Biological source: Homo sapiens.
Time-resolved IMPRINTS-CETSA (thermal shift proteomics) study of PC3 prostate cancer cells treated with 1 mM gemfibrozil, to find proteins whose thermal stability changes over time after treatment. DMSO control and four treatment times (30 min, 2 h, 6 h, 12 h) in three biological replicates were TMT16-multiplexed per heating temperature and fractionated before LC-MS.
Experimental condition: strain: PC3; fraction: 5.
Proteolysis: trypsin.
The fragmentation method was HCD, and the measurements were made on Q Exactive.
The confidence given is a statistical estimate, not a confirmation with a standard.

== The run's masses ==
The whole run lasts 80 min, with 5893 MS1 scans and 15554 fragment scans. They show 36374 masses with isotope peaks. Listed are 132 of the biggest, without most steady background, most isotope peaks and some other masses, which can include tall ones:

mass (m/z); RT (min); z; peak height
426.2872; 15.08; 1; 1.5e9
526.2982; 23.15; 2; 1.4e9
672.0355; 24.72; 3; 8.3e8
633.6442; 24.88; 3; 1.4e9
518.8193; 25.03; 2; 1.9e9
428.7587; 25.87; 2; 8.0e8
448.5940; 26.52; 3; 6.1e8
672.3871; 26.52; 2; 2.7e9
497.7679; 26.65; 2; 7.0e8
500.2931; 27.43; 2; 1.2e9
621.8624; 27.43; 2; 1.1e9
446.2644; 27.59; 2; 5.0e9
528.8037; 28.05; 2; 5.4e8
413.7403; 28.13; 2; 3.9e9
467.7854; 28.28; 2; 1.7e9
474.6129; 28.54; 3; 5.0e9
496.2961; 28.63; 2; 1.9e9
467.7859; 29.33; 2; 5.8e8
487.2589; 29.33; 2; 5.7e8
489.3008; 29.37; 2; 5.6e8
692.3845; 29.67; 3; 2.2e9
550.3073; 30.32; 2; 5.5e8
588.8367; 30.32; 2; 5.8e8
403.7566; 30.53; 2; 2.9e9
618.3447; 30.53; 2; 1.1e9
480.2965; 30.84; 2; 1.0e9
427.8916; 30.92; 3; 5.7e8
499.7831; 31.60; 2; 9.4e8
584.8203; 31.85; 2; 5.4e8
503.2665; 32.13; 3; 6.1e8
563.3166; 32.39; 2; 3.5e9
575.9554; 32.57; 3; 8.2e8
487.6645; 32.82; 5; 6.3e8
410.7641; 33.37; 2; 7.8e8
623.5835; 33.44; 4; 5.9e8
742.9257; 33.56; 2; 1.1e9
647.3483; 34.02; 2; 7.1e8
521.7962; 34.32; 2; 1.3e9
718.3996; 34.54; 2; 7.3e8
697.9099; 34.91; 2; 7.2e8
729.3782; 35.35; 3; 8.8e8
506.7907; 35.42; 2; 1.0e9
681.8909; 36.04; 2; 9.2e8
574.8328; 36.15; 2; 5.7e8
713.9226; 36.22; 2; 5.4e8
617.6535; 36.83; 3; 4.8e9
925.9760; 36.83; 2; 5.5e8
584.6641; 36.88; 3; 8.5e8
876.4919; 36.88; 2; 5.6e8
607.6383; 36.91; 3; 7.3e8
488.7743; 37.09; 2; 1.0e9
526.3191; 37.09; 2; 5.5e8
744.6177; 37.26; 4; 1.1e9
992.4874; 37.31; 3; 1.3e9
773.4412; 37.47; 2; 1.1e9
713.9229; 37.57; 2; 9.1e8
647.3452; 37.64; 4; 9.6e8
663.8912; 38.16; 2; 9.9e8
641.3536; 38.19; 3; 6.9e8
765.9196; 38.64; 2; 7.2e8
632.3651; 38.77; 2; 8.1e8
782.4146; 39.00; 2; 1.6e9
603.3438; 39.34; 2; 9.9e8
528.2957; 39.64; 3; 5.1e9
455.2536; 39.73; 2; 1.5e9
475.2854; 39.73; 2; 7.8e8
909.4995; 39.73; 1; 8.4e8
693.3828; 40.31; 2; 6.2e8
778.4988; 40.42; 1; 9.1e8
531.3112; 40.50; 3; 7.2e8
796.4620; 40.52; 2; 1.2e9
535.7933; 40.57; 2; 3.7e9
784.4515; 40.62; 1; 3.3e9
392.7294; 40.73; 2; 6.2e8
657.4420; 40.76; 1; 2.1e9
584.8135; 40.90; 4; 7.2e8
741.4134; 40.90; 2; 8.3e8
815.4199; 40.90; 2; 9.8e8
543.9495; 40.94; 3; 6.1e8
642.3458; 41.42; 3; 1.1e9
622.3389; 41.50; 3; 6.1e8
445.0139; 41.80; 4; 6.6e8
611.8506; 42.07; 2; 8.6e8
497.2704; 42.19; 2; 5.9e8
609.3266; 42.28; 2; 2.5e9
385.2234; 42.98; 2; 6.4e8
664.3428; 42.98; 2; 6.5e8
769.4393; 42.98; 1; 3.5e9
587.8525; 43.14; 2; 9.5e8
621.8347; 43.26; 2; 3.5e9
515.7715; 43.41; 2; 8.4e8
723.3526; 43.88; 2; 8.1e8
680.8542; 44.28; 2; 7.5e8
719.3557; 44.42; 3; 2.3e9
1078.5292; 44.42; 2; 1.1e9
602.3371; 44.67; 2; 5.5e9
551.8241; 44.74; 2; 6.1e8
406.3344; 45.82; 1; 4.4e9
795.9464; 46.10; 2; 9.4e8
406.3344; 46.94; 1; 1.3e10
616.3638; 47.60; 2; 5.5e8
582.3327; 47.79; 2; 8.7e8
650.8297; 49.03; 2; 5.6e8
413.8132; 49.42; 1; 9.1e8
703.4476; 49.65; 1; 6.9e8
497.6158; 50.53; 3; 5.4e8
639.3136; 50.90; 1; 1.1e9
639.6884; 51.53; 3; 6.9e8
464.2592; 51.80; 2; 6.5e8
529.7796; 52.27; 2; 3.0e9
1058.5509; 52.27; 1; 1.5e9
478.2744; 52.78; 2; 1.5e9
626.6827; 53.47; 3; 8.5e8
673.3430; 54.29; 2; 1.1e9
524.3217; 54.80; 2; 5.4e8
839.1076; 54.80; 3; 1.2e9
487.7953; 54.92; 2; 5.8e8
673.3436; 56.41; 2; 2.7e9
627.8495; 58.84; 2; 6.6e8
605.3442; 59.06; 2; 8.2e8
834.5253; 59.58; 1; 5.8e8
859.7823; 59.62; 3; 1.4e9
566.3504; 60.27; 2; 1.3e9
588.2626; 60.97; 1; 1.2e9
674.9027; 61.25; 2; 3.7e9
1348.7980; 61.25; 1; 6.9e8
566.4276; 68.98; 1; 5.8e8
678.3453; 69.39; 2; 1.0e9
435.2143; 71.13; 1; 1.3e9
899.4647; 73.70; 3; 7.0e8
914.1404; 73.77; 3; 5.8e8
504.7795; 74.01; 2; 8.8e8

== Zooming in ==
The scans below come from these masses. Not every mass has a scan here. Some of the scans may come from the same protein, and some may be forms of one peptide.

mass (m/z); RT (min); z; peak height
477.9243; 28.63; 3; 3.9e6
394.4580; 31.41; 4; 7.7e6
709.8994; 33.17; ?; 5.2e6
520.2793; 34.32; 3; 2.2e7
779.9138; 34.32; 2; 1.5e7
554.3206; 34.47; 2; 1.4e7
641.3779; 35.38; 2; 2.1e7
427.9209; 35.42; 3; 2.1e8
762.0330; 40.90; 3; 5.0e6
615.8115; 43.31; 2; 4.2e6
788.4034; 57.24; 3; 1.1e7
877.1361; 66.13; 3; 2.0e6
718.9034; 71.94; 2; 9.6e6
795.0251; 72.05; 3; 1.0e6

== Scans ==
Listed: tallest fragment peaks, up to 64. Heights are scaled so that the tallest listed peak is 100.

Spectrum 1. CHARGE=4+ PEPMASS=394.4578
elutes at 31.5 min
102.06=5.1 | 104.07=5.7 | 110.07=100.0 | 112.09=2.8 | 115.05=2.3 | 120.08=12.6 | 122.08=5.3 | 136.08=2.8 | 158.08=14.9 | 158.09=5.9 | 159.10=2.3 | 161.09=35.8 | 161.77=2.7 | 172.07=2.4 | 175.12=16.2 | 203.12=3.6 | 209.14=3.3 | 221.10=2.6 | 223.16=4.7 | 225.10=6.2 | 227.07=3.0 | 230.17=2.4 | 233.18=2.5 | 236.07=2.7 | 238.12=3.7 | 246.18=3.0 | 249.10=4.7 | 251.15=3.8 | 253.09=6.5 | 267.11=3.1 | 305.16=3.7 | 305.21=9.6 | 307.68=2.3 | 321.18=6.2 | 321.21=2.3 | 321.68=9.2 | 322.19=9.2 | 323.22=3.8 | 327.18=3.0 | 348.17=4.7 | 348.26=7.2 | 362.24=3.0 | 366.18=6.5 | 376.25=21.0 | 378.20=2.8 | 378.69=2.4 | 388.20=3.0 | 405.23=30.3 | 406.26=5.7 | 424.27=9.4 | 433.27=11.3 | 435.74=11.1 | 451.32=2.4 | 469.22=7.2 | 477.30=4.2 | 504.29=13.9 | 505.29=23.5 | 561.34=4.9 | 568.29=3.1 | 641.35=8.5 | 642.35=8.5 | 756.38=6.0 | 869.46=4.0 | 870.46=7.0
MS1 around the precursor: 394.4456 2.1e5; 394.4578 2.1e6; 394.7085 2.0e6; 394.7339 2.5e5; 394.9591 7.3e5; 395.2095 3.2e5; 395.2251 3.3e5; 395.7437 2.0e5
Assignment: (+304.21)-AEHLDHVM(+15.99)FR (very high)
From: Phosphoacetylglucosamine mutase (PGM3, O95394)
Peak labels:
y1: 175.12
y2: 322.19
y3: 469.22
y4: 568.29
b1: 376.25
b2: 505.29
b3: 642.35
b3²⁺: 321.68
b5: 870.46
b5²⁺: 435.74
y1-NH3: 158.09
y2-NH3: 305.16
y3-CH4SO: 405.23
y4-CH4SO: 504.29
y5-CH4SO: 641.35
y6-CH4SO: 756.38
y7-CH4SO: 869.46
a1: 348.26
a2: 477.30
internal HL-CO: 223.16
internal DH-CO: 225.10
internal EH-H2O: 249.10
internal HL: 251.15
internal DH: 253.09
internal EH: 267.11
internal HLD: 366.18
imm. E: 102.06
imm. H: 110.07
imm. R-NH3: 112.09
imm. F: 120.08
whole tag: 305.21

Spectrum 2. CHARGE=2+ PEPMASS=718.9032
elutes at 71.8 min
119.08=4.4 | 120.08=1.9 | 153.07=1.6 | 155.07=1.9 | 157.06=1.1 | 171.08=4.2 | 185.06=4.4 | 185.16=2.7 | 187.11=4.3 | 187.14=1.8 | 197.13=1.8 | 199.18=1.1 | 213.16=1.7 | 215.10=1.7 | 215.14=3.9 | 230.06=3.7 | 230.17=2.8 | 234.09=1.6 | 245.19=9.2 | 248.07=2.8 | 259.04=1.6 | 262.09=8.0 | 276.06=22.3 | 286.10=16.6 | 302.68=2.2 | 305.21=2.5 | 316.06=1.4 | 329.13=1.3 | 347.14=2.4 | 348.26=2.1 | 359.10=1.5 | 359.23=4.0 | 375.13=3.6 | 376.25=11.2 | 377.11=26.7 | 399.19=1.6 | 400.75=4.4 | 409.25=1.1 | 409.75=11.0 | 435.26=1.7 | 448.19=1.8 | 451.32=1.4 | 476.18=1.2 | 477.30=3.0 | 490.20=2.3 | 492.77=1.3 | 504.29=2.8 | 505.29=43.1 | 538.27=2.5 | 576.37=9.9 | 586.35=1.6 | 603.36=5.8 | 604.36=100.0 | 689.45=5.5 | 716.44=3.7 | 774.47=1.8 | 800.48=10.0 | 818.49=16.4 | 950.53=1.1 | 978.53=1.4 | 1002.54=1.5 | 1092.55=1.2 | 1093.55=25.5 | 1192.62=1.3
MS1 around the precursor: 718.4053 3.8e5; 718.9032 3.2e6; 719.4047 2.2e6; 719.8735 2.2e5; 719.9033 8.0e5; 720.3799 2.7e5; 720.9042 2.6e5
Assignment: (+304.21)-AEVITC(+57.02)DVLL (very high)
From: Dihydrolipoyl dehydrogenase, mitochondrial (DLD, P09622)
Peak labels:
y2: 245.19
b1: 376.25
b2: 505.29
b3: 604.36
b5: 818.49
b6: 978.53
b7: 1093.55
b8: 1192.62
b3-H2O: 586.35
b5-H2O: 800.48
a1: 348.26
a2: 477.30
a3: 576.37
a6: 950.53
internal VI-CO: 185.16
internal DV-CO: 187.11
internal IT-CO: 187.14
internal IT-H2O: 197.13
internal VI: 213.16
internal DV: 215.10
internal IT: 215.14
internal TC(+57.02)-CO: 234.09
internal C(+57.02)D-CO: 248.07
internal TC(+57.02): 262.09
internal C(+57.02)D: 276.06
internal TC(+57.02)D-H2O: 359.10
internal C(+57.02)DV: 375.13
internal TC(+57.02)D: 377.11
internal TC(+57.02)DV: 476.18
internal ITC(+57.02)D: 490.20
whole tag: 305.21

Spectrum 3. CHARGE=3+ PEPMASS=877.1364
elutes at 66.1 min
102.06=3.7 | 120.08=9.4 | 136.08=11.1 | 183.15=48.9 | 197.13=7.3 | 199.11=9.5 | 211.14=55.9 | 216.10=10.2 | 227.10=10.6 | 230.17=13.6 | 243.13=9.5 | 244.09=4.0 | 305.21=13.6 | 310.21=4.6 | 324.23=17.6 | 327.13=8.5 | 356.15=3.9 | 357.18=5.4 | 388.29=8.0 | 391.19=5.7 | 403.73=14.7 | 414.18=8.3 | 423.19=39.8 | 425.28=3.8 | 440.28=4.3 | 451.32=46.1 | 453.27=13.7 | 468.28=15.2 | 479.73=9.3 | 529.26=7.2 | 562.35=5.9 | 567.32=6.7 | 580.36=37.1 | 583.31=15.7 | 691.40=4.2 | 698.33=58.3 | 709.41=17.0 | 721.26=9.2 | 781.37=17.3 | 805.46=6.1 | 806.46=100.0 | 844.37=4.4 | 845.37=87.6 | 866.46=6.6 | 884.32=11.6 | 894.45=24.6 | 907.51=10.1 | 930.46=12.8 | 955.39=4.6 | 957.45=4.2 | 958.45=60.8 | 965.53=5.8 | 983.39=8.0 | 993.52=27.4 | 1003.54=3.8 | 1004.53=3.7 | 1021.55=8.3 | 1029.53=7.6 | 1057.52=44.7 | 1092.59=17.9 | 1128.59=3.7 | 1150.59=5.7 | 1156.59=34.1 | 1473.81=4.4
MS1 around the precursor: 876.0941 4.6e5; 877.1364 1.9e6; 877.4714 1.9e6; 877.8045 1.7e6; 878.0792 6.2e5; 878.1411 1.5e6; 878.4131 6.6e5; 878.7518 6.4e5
Assignment: (+304.21)-YDDM(+15.99)LVVPIIENTPEEK(+304.21) (very high)
From: Methylthioribulose-1-phosphate dehydratase (APIP, Q96GX9)
Peak labels:
y1: 451.32
y2: 580.36
y3: 709.41
y4: 806.46
y4²⁺: 403.73
y5: 907.51
y6: 1021.55
y7: 1150.59
y10: 1473.81
b1: 468.28
b2: 583.31
b3: 698.33
b4: 845.37
b5: 958.45
b6: 1057.52
b7: 1156.59
y2-H2O: 562.35
y3-H2O: 691.40
y6-H2O: 1003.54
y6-NH3: 1004.53
b4-CH4SO: 781.37
b5-CH4SO: 894.45
b6-CH4SO: 993.52
b7-CH4SO: 1092.59
a1: 440.28
a5: 930.46
a6: 1029.53
a7: 1128.59
internal PI-CO: 183.15
internal VP: 197.13
internal TP: 199.11
internal PI: 211.14
internal NT: 216.10
internal PE: 227.10
internal IE: 243.13
internal EN: 244.09
internal VPI: 310.21
internal PII: 324.23
internal PEE: 356.15
internal IEN: 357.18
internal PIIE: 453.27
internal PIIEN: 567.32
imm. E: 102.06
imm. Y: 136.08
whole tag: 305.21

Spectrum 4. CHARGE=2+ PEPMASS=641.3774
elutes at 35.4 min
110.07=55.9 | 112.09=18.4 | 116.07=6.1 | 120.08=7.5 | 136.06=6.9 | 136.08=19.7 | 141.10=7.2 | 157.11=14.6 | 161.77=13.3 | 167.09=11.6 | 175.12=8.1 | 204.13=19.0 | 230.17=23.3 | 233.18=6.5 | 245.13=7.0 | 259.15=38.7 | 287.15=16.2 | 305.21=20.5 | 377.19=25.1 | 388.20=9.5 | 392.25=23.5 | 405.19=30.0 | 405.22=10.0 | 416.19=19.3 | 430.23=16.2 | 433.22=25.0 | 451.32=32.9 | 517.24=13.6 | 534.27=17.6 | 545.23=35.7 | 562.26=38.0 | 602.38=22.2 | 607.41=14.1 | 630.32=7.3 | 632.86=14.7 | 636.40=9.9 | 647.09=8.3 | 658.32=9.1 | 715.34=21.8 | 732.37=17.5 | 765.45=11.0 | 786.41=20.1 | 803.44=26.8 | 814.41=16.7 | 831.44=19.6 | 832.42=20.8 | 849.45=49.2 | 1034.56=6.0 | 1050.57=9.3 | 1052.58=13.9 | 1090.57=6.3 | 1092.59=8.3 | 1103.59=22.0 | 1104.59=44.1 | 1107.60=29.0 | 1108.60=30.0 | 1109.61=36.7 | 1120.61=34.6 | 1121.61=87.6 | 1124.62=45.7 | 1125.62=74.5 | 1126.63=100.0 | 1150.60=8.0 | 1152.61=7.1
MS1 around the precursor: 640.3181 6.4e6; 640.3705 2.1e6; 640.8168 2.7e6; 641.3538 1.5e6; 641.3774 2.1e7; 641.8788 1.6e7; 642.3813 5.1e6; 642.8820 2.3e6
Assignment: RFEELGVK(+304.21) (very high)
From: Lactoylglutathione lyase (GLO1, Q04760)
Peak labels:
y1: 451.32
y3: 607.41
b3: 433.22
b4: 562.26
b6: 732.37
b7: 831.44
b2-NH3: 287.15
b3-NH3: 416.19
b4-NH3: 545.23
b5-NH3: 658.32
b6-NH3: 715.34
b7-NH3: 814.41
a3: 405.22
a4: 534.27
a7: 803.44
precursor-NH3²⁺: 632.86
imm. R-NH3: 112.09
imm. F: 120.08
whole tag: 305.21

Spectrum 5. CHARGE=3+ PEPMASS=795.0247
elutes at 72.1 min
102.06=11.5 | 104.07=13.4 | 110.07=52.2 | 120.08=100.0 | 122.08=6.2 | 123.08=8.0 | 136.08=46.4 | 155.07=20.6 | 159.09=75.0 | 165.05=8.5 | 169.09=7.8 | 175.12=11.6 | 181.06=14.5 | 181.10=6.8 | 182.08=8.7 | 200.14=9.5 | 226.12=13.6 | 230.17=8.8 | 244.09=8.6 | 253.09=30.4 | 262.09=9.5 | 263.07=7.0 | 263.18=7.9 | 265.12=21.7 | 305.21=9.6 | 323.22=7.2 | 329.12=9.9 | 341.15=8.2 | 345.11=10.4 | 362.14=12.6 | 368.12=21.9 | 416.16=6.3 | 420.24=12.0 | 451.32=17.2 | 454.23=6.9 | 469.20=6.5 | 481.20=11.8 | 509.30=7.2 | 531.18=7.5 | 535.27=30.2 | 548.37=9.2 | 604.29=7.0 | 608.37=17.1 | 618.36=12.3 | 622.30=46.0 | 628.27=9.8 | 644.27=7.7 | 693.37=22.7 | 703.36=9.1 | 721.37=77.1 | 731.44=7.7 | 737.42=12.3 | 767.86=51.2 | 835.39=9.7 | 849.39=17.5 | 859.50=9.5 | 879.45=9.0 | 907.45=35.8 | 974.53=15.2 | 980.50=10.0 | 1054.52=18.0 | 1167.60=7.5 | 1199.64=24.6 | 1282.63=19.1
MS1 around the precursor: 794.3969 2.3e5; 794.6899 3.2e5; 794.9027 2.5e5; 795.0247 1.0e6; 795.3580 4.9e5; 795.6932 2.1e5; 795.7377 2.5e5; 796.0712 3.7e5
Assignment: unknown

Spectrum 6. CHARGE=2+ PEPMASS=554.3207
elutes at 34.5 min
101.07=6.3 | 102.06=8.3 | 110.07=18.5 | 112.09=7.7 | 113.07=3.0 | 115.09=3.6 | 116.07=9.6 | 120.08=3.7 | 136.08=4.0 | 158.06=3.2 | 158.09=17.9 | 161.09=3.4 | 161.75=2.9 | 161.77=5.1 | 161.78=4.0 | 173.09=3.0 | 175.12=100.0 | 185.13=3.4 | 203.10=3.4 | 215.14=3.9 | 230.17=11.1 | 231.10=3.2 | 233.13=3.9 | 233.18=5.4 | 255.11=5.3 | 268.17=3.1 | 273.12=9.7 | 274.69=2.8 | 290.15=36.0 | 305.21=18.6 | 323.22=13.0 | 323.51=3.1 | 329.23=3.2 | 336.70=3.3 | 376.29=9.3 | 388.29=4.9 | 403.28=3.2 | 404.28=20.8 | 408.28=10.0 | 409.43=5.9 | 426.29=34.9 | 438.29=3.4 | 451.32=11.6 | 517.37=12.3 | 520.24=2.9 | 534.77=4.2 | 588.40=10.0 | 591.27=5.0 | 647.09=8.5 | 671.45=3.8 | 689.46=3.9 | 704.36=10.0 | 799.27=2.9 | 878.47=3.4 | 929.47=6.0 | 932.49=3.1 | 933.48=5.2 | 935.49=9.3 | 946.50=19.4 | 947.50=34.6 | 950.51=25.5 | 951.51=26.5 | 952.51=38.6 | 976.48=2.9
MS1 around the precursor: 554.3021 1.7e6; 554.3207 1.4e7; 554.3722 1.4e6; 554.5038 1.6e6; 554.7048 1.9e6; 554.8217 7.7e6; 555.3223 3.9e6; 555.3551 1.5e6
Assignment: (+304.21)-VLATEDR (very high)
From: Ras-related protein Rab-9A (RAB9A, P51151)
Peak labels:
y1: 175.12
y2: 290.15
y4: 520.24
y5: 591.27
y6: 704.36
b1: 404.28
b2: 517.37
b3: 588.40
b4: 689.46
y1-NH3: 158.09
y2-NH3: 273.12
b4-H2O: 671.45
a1: 376.29
imm. E: 102.06
imm. R-NH3: 112.09
whole tag: 305.21

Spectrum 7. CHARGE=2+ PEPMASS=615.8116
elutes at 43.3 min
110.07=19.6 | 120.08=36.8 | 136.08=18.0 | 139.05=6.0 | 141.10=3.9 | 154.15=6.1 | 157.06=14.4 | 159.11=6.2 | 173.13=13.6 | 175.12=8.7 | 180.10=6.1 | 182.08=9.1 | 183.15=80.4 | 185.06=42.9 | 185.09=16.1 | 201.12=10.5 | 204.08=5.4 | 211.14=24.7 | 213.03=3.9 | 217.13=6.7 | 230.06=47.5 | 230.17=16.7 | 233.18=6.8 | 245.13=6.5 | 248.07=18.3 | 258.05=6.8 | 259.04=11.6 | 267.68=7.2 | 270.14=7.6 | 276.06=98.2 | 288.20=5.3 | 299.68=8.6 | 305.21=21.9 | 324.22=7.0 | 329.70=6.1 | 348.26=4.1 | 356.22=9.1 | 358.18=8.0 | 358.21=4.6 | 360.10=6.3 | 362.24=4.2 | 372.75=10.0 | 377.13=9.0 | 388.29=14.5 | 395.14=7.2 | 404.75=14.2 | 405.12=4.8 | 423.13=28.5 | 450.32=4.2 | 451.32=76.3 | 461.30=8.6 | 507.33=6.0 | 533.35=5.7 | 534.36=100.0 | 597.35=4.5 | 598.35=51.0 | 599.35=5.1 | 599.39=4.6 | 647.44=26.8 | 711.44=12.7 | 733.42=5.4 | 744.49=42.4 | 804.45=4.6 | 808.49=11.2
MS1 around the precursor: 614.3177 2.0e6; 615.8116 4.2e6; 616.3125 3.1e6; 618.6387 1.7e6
Assignment: C(+57.02)DFPIM(+15.99)K(+304.21) (very high)
From: Lactoylglutathione lyase (GLO1, Q04760)
Peak labels:
y1: 451.32
y2: 598.35
y3: 711.44
y4: 808.49
y4²⁺: 404.75
b2: 276.06
b3: 423.13
y2-CH4SO: 534.36
y3-CH4SO: 647.44
y4-CH4SO: 744.49
y4-CH4SO²⁺: 372.75
b2-H2O: 258.05
b3-H2O: 405.12
a2: 248.07
a3: 395.14
internal PIM(+15.99): 358.18
imm. F: 120.08
whole tag: 305.21

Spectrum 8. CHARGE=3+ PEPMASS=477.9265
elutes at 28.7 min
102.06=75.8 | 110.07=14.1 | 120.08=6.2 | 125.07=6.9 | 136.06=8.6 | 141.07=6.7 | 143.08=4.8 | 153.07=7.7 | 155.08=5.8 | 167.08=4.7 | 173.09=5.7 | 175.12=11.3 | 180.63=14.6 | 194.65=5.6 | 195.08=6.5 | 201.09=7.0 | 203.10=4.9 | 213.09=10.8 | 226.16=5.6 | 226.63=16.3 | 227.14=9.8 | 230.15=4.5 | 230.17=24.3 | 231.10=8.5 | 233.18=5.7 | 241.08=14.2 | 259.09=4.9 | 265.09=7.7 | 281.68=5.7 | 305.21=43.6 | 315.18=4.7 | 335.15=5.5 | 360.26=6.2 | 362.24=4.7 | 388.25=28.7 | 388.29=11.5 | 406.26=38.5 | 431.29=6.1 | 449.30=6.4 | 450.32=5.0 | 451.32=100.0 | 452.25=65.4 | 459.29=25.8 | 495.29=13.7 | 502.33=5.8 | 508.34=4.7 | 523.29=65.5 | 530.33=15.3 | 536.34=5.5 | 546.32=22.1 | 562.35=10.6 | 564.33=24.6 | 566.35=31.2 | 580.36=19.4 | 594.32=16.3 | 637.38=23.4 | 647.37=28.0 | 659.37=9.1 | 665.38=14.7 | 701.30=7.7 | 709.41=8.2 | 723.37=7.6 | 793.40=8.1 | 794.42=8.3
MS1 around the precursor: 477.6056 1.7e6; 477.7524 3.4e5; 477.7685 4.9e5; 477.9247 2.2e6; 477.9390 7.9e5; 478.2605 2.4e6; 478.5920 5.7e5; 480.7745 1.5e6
Assignment: (+304.21)-M(+15.99)AAEEEK(+304.21) (very high)
From: Adenylosuccinate lyase (ADSL, P30566)
Peak labels:
y1: 451.32
y1²⁺: 226.16
y2: 580.36
y3: 709.41
b1: 452.25
b2: 523.29
b3: 594.32
b4: 723.37
y2-H2O: 562.35
y2-H2O²⁺: 281.68
b2-CH4SO: 459.29
b3-CH4SO: 530.33
b4-CH4SO: 659.37
a2: 495.29
imm. E: 102.06
whole tag: 305.21

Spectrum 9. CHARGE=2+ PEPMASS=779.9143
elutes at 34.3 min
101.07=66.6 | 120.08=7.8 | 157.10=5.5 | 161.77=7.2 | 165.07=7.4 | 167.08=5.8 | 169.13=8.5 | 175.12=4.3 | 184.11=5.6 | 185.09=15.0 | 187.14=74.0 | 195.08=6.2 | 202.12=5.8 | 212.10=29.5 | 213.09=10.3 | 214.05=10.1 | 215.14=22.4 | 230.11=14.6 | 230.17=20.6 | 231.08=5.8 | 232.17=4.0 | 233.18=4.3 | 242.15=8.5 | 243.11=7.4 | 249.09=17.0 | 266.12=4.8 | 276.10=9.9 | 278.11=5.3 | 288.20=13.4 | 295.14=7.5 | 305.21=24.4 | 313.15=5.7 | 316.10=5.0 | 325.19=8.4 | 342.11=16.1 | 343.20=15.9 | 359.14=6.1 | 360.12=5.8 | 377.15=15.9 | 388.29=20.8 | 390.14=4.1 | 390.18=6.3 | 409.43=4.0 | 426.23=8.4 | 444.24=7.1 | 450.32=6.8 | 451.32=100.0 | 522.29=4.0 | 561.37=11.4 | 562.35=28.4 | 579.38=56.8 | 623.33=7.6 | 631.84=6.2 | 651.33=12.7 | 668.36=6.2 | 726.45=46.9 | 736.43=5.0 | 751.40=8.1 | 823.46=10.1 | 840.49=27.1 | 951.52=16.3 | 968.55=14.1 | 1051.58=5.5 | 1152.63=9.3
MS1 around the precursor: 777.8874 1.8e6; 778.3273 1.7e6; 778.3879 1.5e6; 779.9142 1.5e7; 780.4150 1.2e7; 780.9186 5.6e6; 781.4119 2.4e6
Assignment: TLQTM(+15.99)QNFQK(+304.21) (very high)
From: Charged multivesicular body protein 2b (CHMP2B, Q9UQN3)
Peak labels:
y1: 451.32
y2: 579.38
y3: 726.45
y4: 840.49
y5: 968.55
b2: 215.14
b3: 343.20
b4: 444.24
y2-H2O: 561.37
y2-NH3: 562.35
y4-NH3: 823.46
y5-NH3: 951.52
y6-CH4SO: 1051.58
y7-CH4SO: 1152.63
b3-H2O: 325.19
b4-H2O: 426.23
a2: 187.14
internal QT-CO: 202.12
internal QT-H2O: 212.10
internal QT: 230.11
internal TM(+15.99)-H2O: 231.08
internal LQ: 242.15
internal QN: 243.11
internal TM(+15.99): 249.09
internal M(+15.99)Q: 276.10
internal QTM(+15.99)-H2O: 359.14
internal QTM(+15.99): 377.15
internal M(+15.99)QN: 390.14
internal QNF: 390.18
imm. Q: 101.07
imm. F: 120.08
whole tag: 305.21

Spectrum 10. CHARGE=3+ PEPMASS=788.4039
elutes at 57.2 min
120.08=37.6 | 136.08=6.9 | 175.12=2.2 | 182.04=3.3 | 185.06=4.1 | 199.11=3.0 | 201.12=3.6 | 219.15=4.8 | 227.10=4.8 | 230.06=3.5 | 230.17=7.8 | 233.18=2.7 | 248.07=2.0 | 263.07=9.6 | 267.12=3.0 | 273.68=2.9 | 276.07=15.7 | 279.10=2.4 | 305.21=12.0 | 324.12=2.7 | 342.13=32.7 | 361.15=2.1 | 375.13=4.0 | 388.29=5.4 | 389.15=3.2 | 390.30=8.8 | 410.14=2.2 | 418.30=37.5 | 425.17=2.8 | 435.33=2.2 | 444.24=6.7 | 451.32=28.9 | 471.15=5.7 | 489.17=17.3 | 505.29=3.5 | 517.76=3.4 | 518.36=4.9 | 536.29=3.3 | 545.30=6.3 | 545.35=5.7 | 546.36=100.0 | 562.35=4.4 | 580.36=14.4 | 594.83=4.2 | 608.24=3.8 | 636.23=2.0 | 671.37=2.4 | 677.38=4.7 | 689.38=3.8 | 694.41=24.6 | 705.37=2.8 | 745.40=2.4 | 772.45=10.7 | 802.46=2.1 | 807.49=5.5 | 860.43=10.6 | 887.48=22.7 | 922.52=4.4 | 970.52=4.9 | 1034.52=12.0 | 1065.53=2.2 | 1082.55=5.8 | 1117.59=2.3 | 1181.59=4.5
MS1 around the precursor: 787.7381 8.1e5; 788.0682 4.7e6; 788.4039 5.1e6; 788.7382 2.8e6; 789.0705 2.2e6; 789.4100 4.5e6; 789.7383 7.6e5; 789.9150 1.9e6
Assignment: (+304.21)-IQPEDM(+15.99)FVC(+57.02)DINEK(+304.21) via the M+1 peak (very high)
From: Methylthioribulose-1-phosphate dehydratase (APIP, Q96GX9)
Peak labels:
y1: 451.32
y2: 580.36
y3: 694.41
y4: 807.49
y5: 922.52
y6: 1082.55
b1: 418.30
b2: 546.36
b4: 772.45
b5: 887.48
b6: 1034.52
b7: 1181.59
y2-H2O: 562.35
y3-NH3: 677.38
y6-NH3: 1065.53
b6-CH4SO: 970.52
b7-CH4SO: 1117.59
a1: 390.30
a2: 518.36
internal PE-CO: 199.11
internal PE: 227.10
internal C(+57.02)D-CO: 248.07
internal DM(+15.99): 263.07
internal C(+57.02)D: 276.07
internal PED-H2O: 324.12
internal PED: 342.13
internal VC(+57.02)D: 375.13
internal C(+57.02)DI: 389.15
internal DM(+15.99)F: 410.14
internal PEDM(+15.99): 489.17
internal PEDM(+15.99)F: 636.23
imm. F: 120.08
whole tag: 305.21

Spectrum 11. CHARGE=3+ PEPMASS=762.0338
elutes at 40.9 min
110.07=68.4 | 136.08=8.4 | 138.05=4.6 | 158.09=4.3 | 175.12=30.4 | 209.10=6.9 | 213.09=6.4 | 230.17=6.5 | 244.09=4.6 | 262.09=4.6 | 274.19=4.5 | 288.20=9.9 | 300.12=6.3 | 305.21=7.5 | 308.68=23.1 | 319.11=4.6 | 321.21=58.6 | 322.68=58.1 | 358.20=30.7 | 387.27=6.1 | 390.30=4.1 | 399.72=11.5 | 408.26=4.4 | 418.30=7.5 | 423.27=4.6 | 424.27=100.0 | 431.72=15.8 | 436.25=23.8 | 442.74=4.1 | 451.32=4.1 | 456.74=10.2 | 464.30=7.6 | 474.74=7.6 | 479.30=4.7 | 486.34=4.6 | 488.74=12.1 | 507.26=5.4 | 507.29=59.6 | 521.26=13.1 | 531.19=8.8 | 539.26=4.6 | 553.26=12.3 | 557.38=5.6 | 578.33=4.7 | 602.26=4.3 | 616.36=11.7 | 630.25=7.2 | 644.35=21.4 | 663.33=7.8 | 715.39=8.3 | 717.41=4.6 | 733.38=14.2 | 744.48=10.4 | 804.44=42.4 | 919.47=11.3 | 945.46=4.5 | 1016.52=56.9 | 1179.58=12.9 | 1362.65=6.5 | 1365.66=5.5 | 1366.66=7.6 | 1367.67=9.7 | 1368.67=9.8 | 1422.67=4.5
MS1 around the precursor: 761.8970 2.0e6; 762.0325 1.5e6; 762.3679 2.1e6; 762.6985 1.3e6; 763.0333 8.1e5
Assignment: (+304.21)-MAHAM(+15.99)NEYPDSC(+57.02)AVLVR (very high)
From: Methylthioribulose-1-phosphate dehydratase (APIP, Q96GX9)
Peak labels:
y1: 175.12
y2: 274.19
y3: 387.27
y4: 486.34
y5: 557.38
y6: 717.41
y7: 804.44
y8: 919.47
y9: 1016.52
y10: 1179.58
y12: 1422.67
b1: 436.25
b2: 507.29
b3: 644.35
b3²⁺: 322.68
b4: 715.39
b4²⁺: 358.20
b5²⁺: 431.72
b6²⁺: 488.74
b7²⁺: 553.26
y1-NH3: 158.09
a1: 408.26
a2: 479.30
a3: 616.36
internal AH: 209.10
internal PD: 213.09
internal NE: 244.09
internal M(+15.99)N: 262.09
internal PDS: 300.12
internal SC(+57.02)A: 319.11
internal PDSC(+57.02)A: 531.19
internal PDSC(+57.02)AV: 630.25
imm. H: 110.07
imm. Y: 136.08
whole tag: 305.21

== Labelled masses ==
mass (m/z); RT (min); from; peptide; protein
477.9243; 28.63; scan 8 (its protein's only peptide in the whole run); (+304.21)-M(+15.99)AAEEEK(+304.21); ADSL (rests on one peptide)
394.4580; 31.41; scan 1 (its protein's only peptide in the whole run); (+304.21)-AEHLDHVM(+15.99)FR; PGM3 (rests on one peptide)
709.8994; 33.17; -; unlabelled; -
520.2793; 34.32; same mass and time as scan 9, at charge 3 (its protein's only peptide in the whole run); TLQTM(+15.99)QNFQK(+304.21); CHMP2B (rests on one peptide)
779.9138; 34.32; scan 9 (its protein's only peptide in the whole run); TLQTM(+15.99)QNFQK(+304.21); CHMP2B (rests on one peptide)
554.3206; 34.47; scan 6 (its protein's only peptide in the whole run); (+304.21)-VLATEDR; RAB9A (rests on one peptide)
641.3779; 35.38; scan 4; RFEELGVK(+304.21); GLO1
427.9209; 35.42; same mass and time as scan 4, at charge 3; RFEELGVK(+304.21); GLO1
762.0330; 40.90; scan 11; (+304.21)-MAHAM(+15.99)NEYPDSC(+57.02)AVLVR; APIP
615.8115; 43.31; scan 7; C(+57.02)DFPIM(+15.99)K(+304.21); GLO1
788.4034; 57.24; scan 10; (+304.21)-IQPEDM(+15.99)FVC(+57.02)DINEK(+304.21) via the M+1 peak; APIP
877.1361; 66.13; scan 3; (+304.21)-YDDM(+15.99)LVVPIIENTPEEK(+304.21); APIP
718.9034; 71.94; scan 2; (+304.21)-AEVITC(+57.02)DVLL; DLD
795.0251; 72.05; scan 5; unlabelled; -

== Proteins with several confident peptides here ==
- Scans 3, 10 and 11: 3 peptides of Methylthioribulose-1-phosphate dehydratase (APIP, Q96GX9). These scans cover residues 68-81, 155-171 and 177-193 of its 242 residues.
- Scans 4 and 7: 2 peptides of Lactoylglutathione lyase (GLO1, Q04760). These scans cover residues 61-67 and 141-148 of its 184 residues.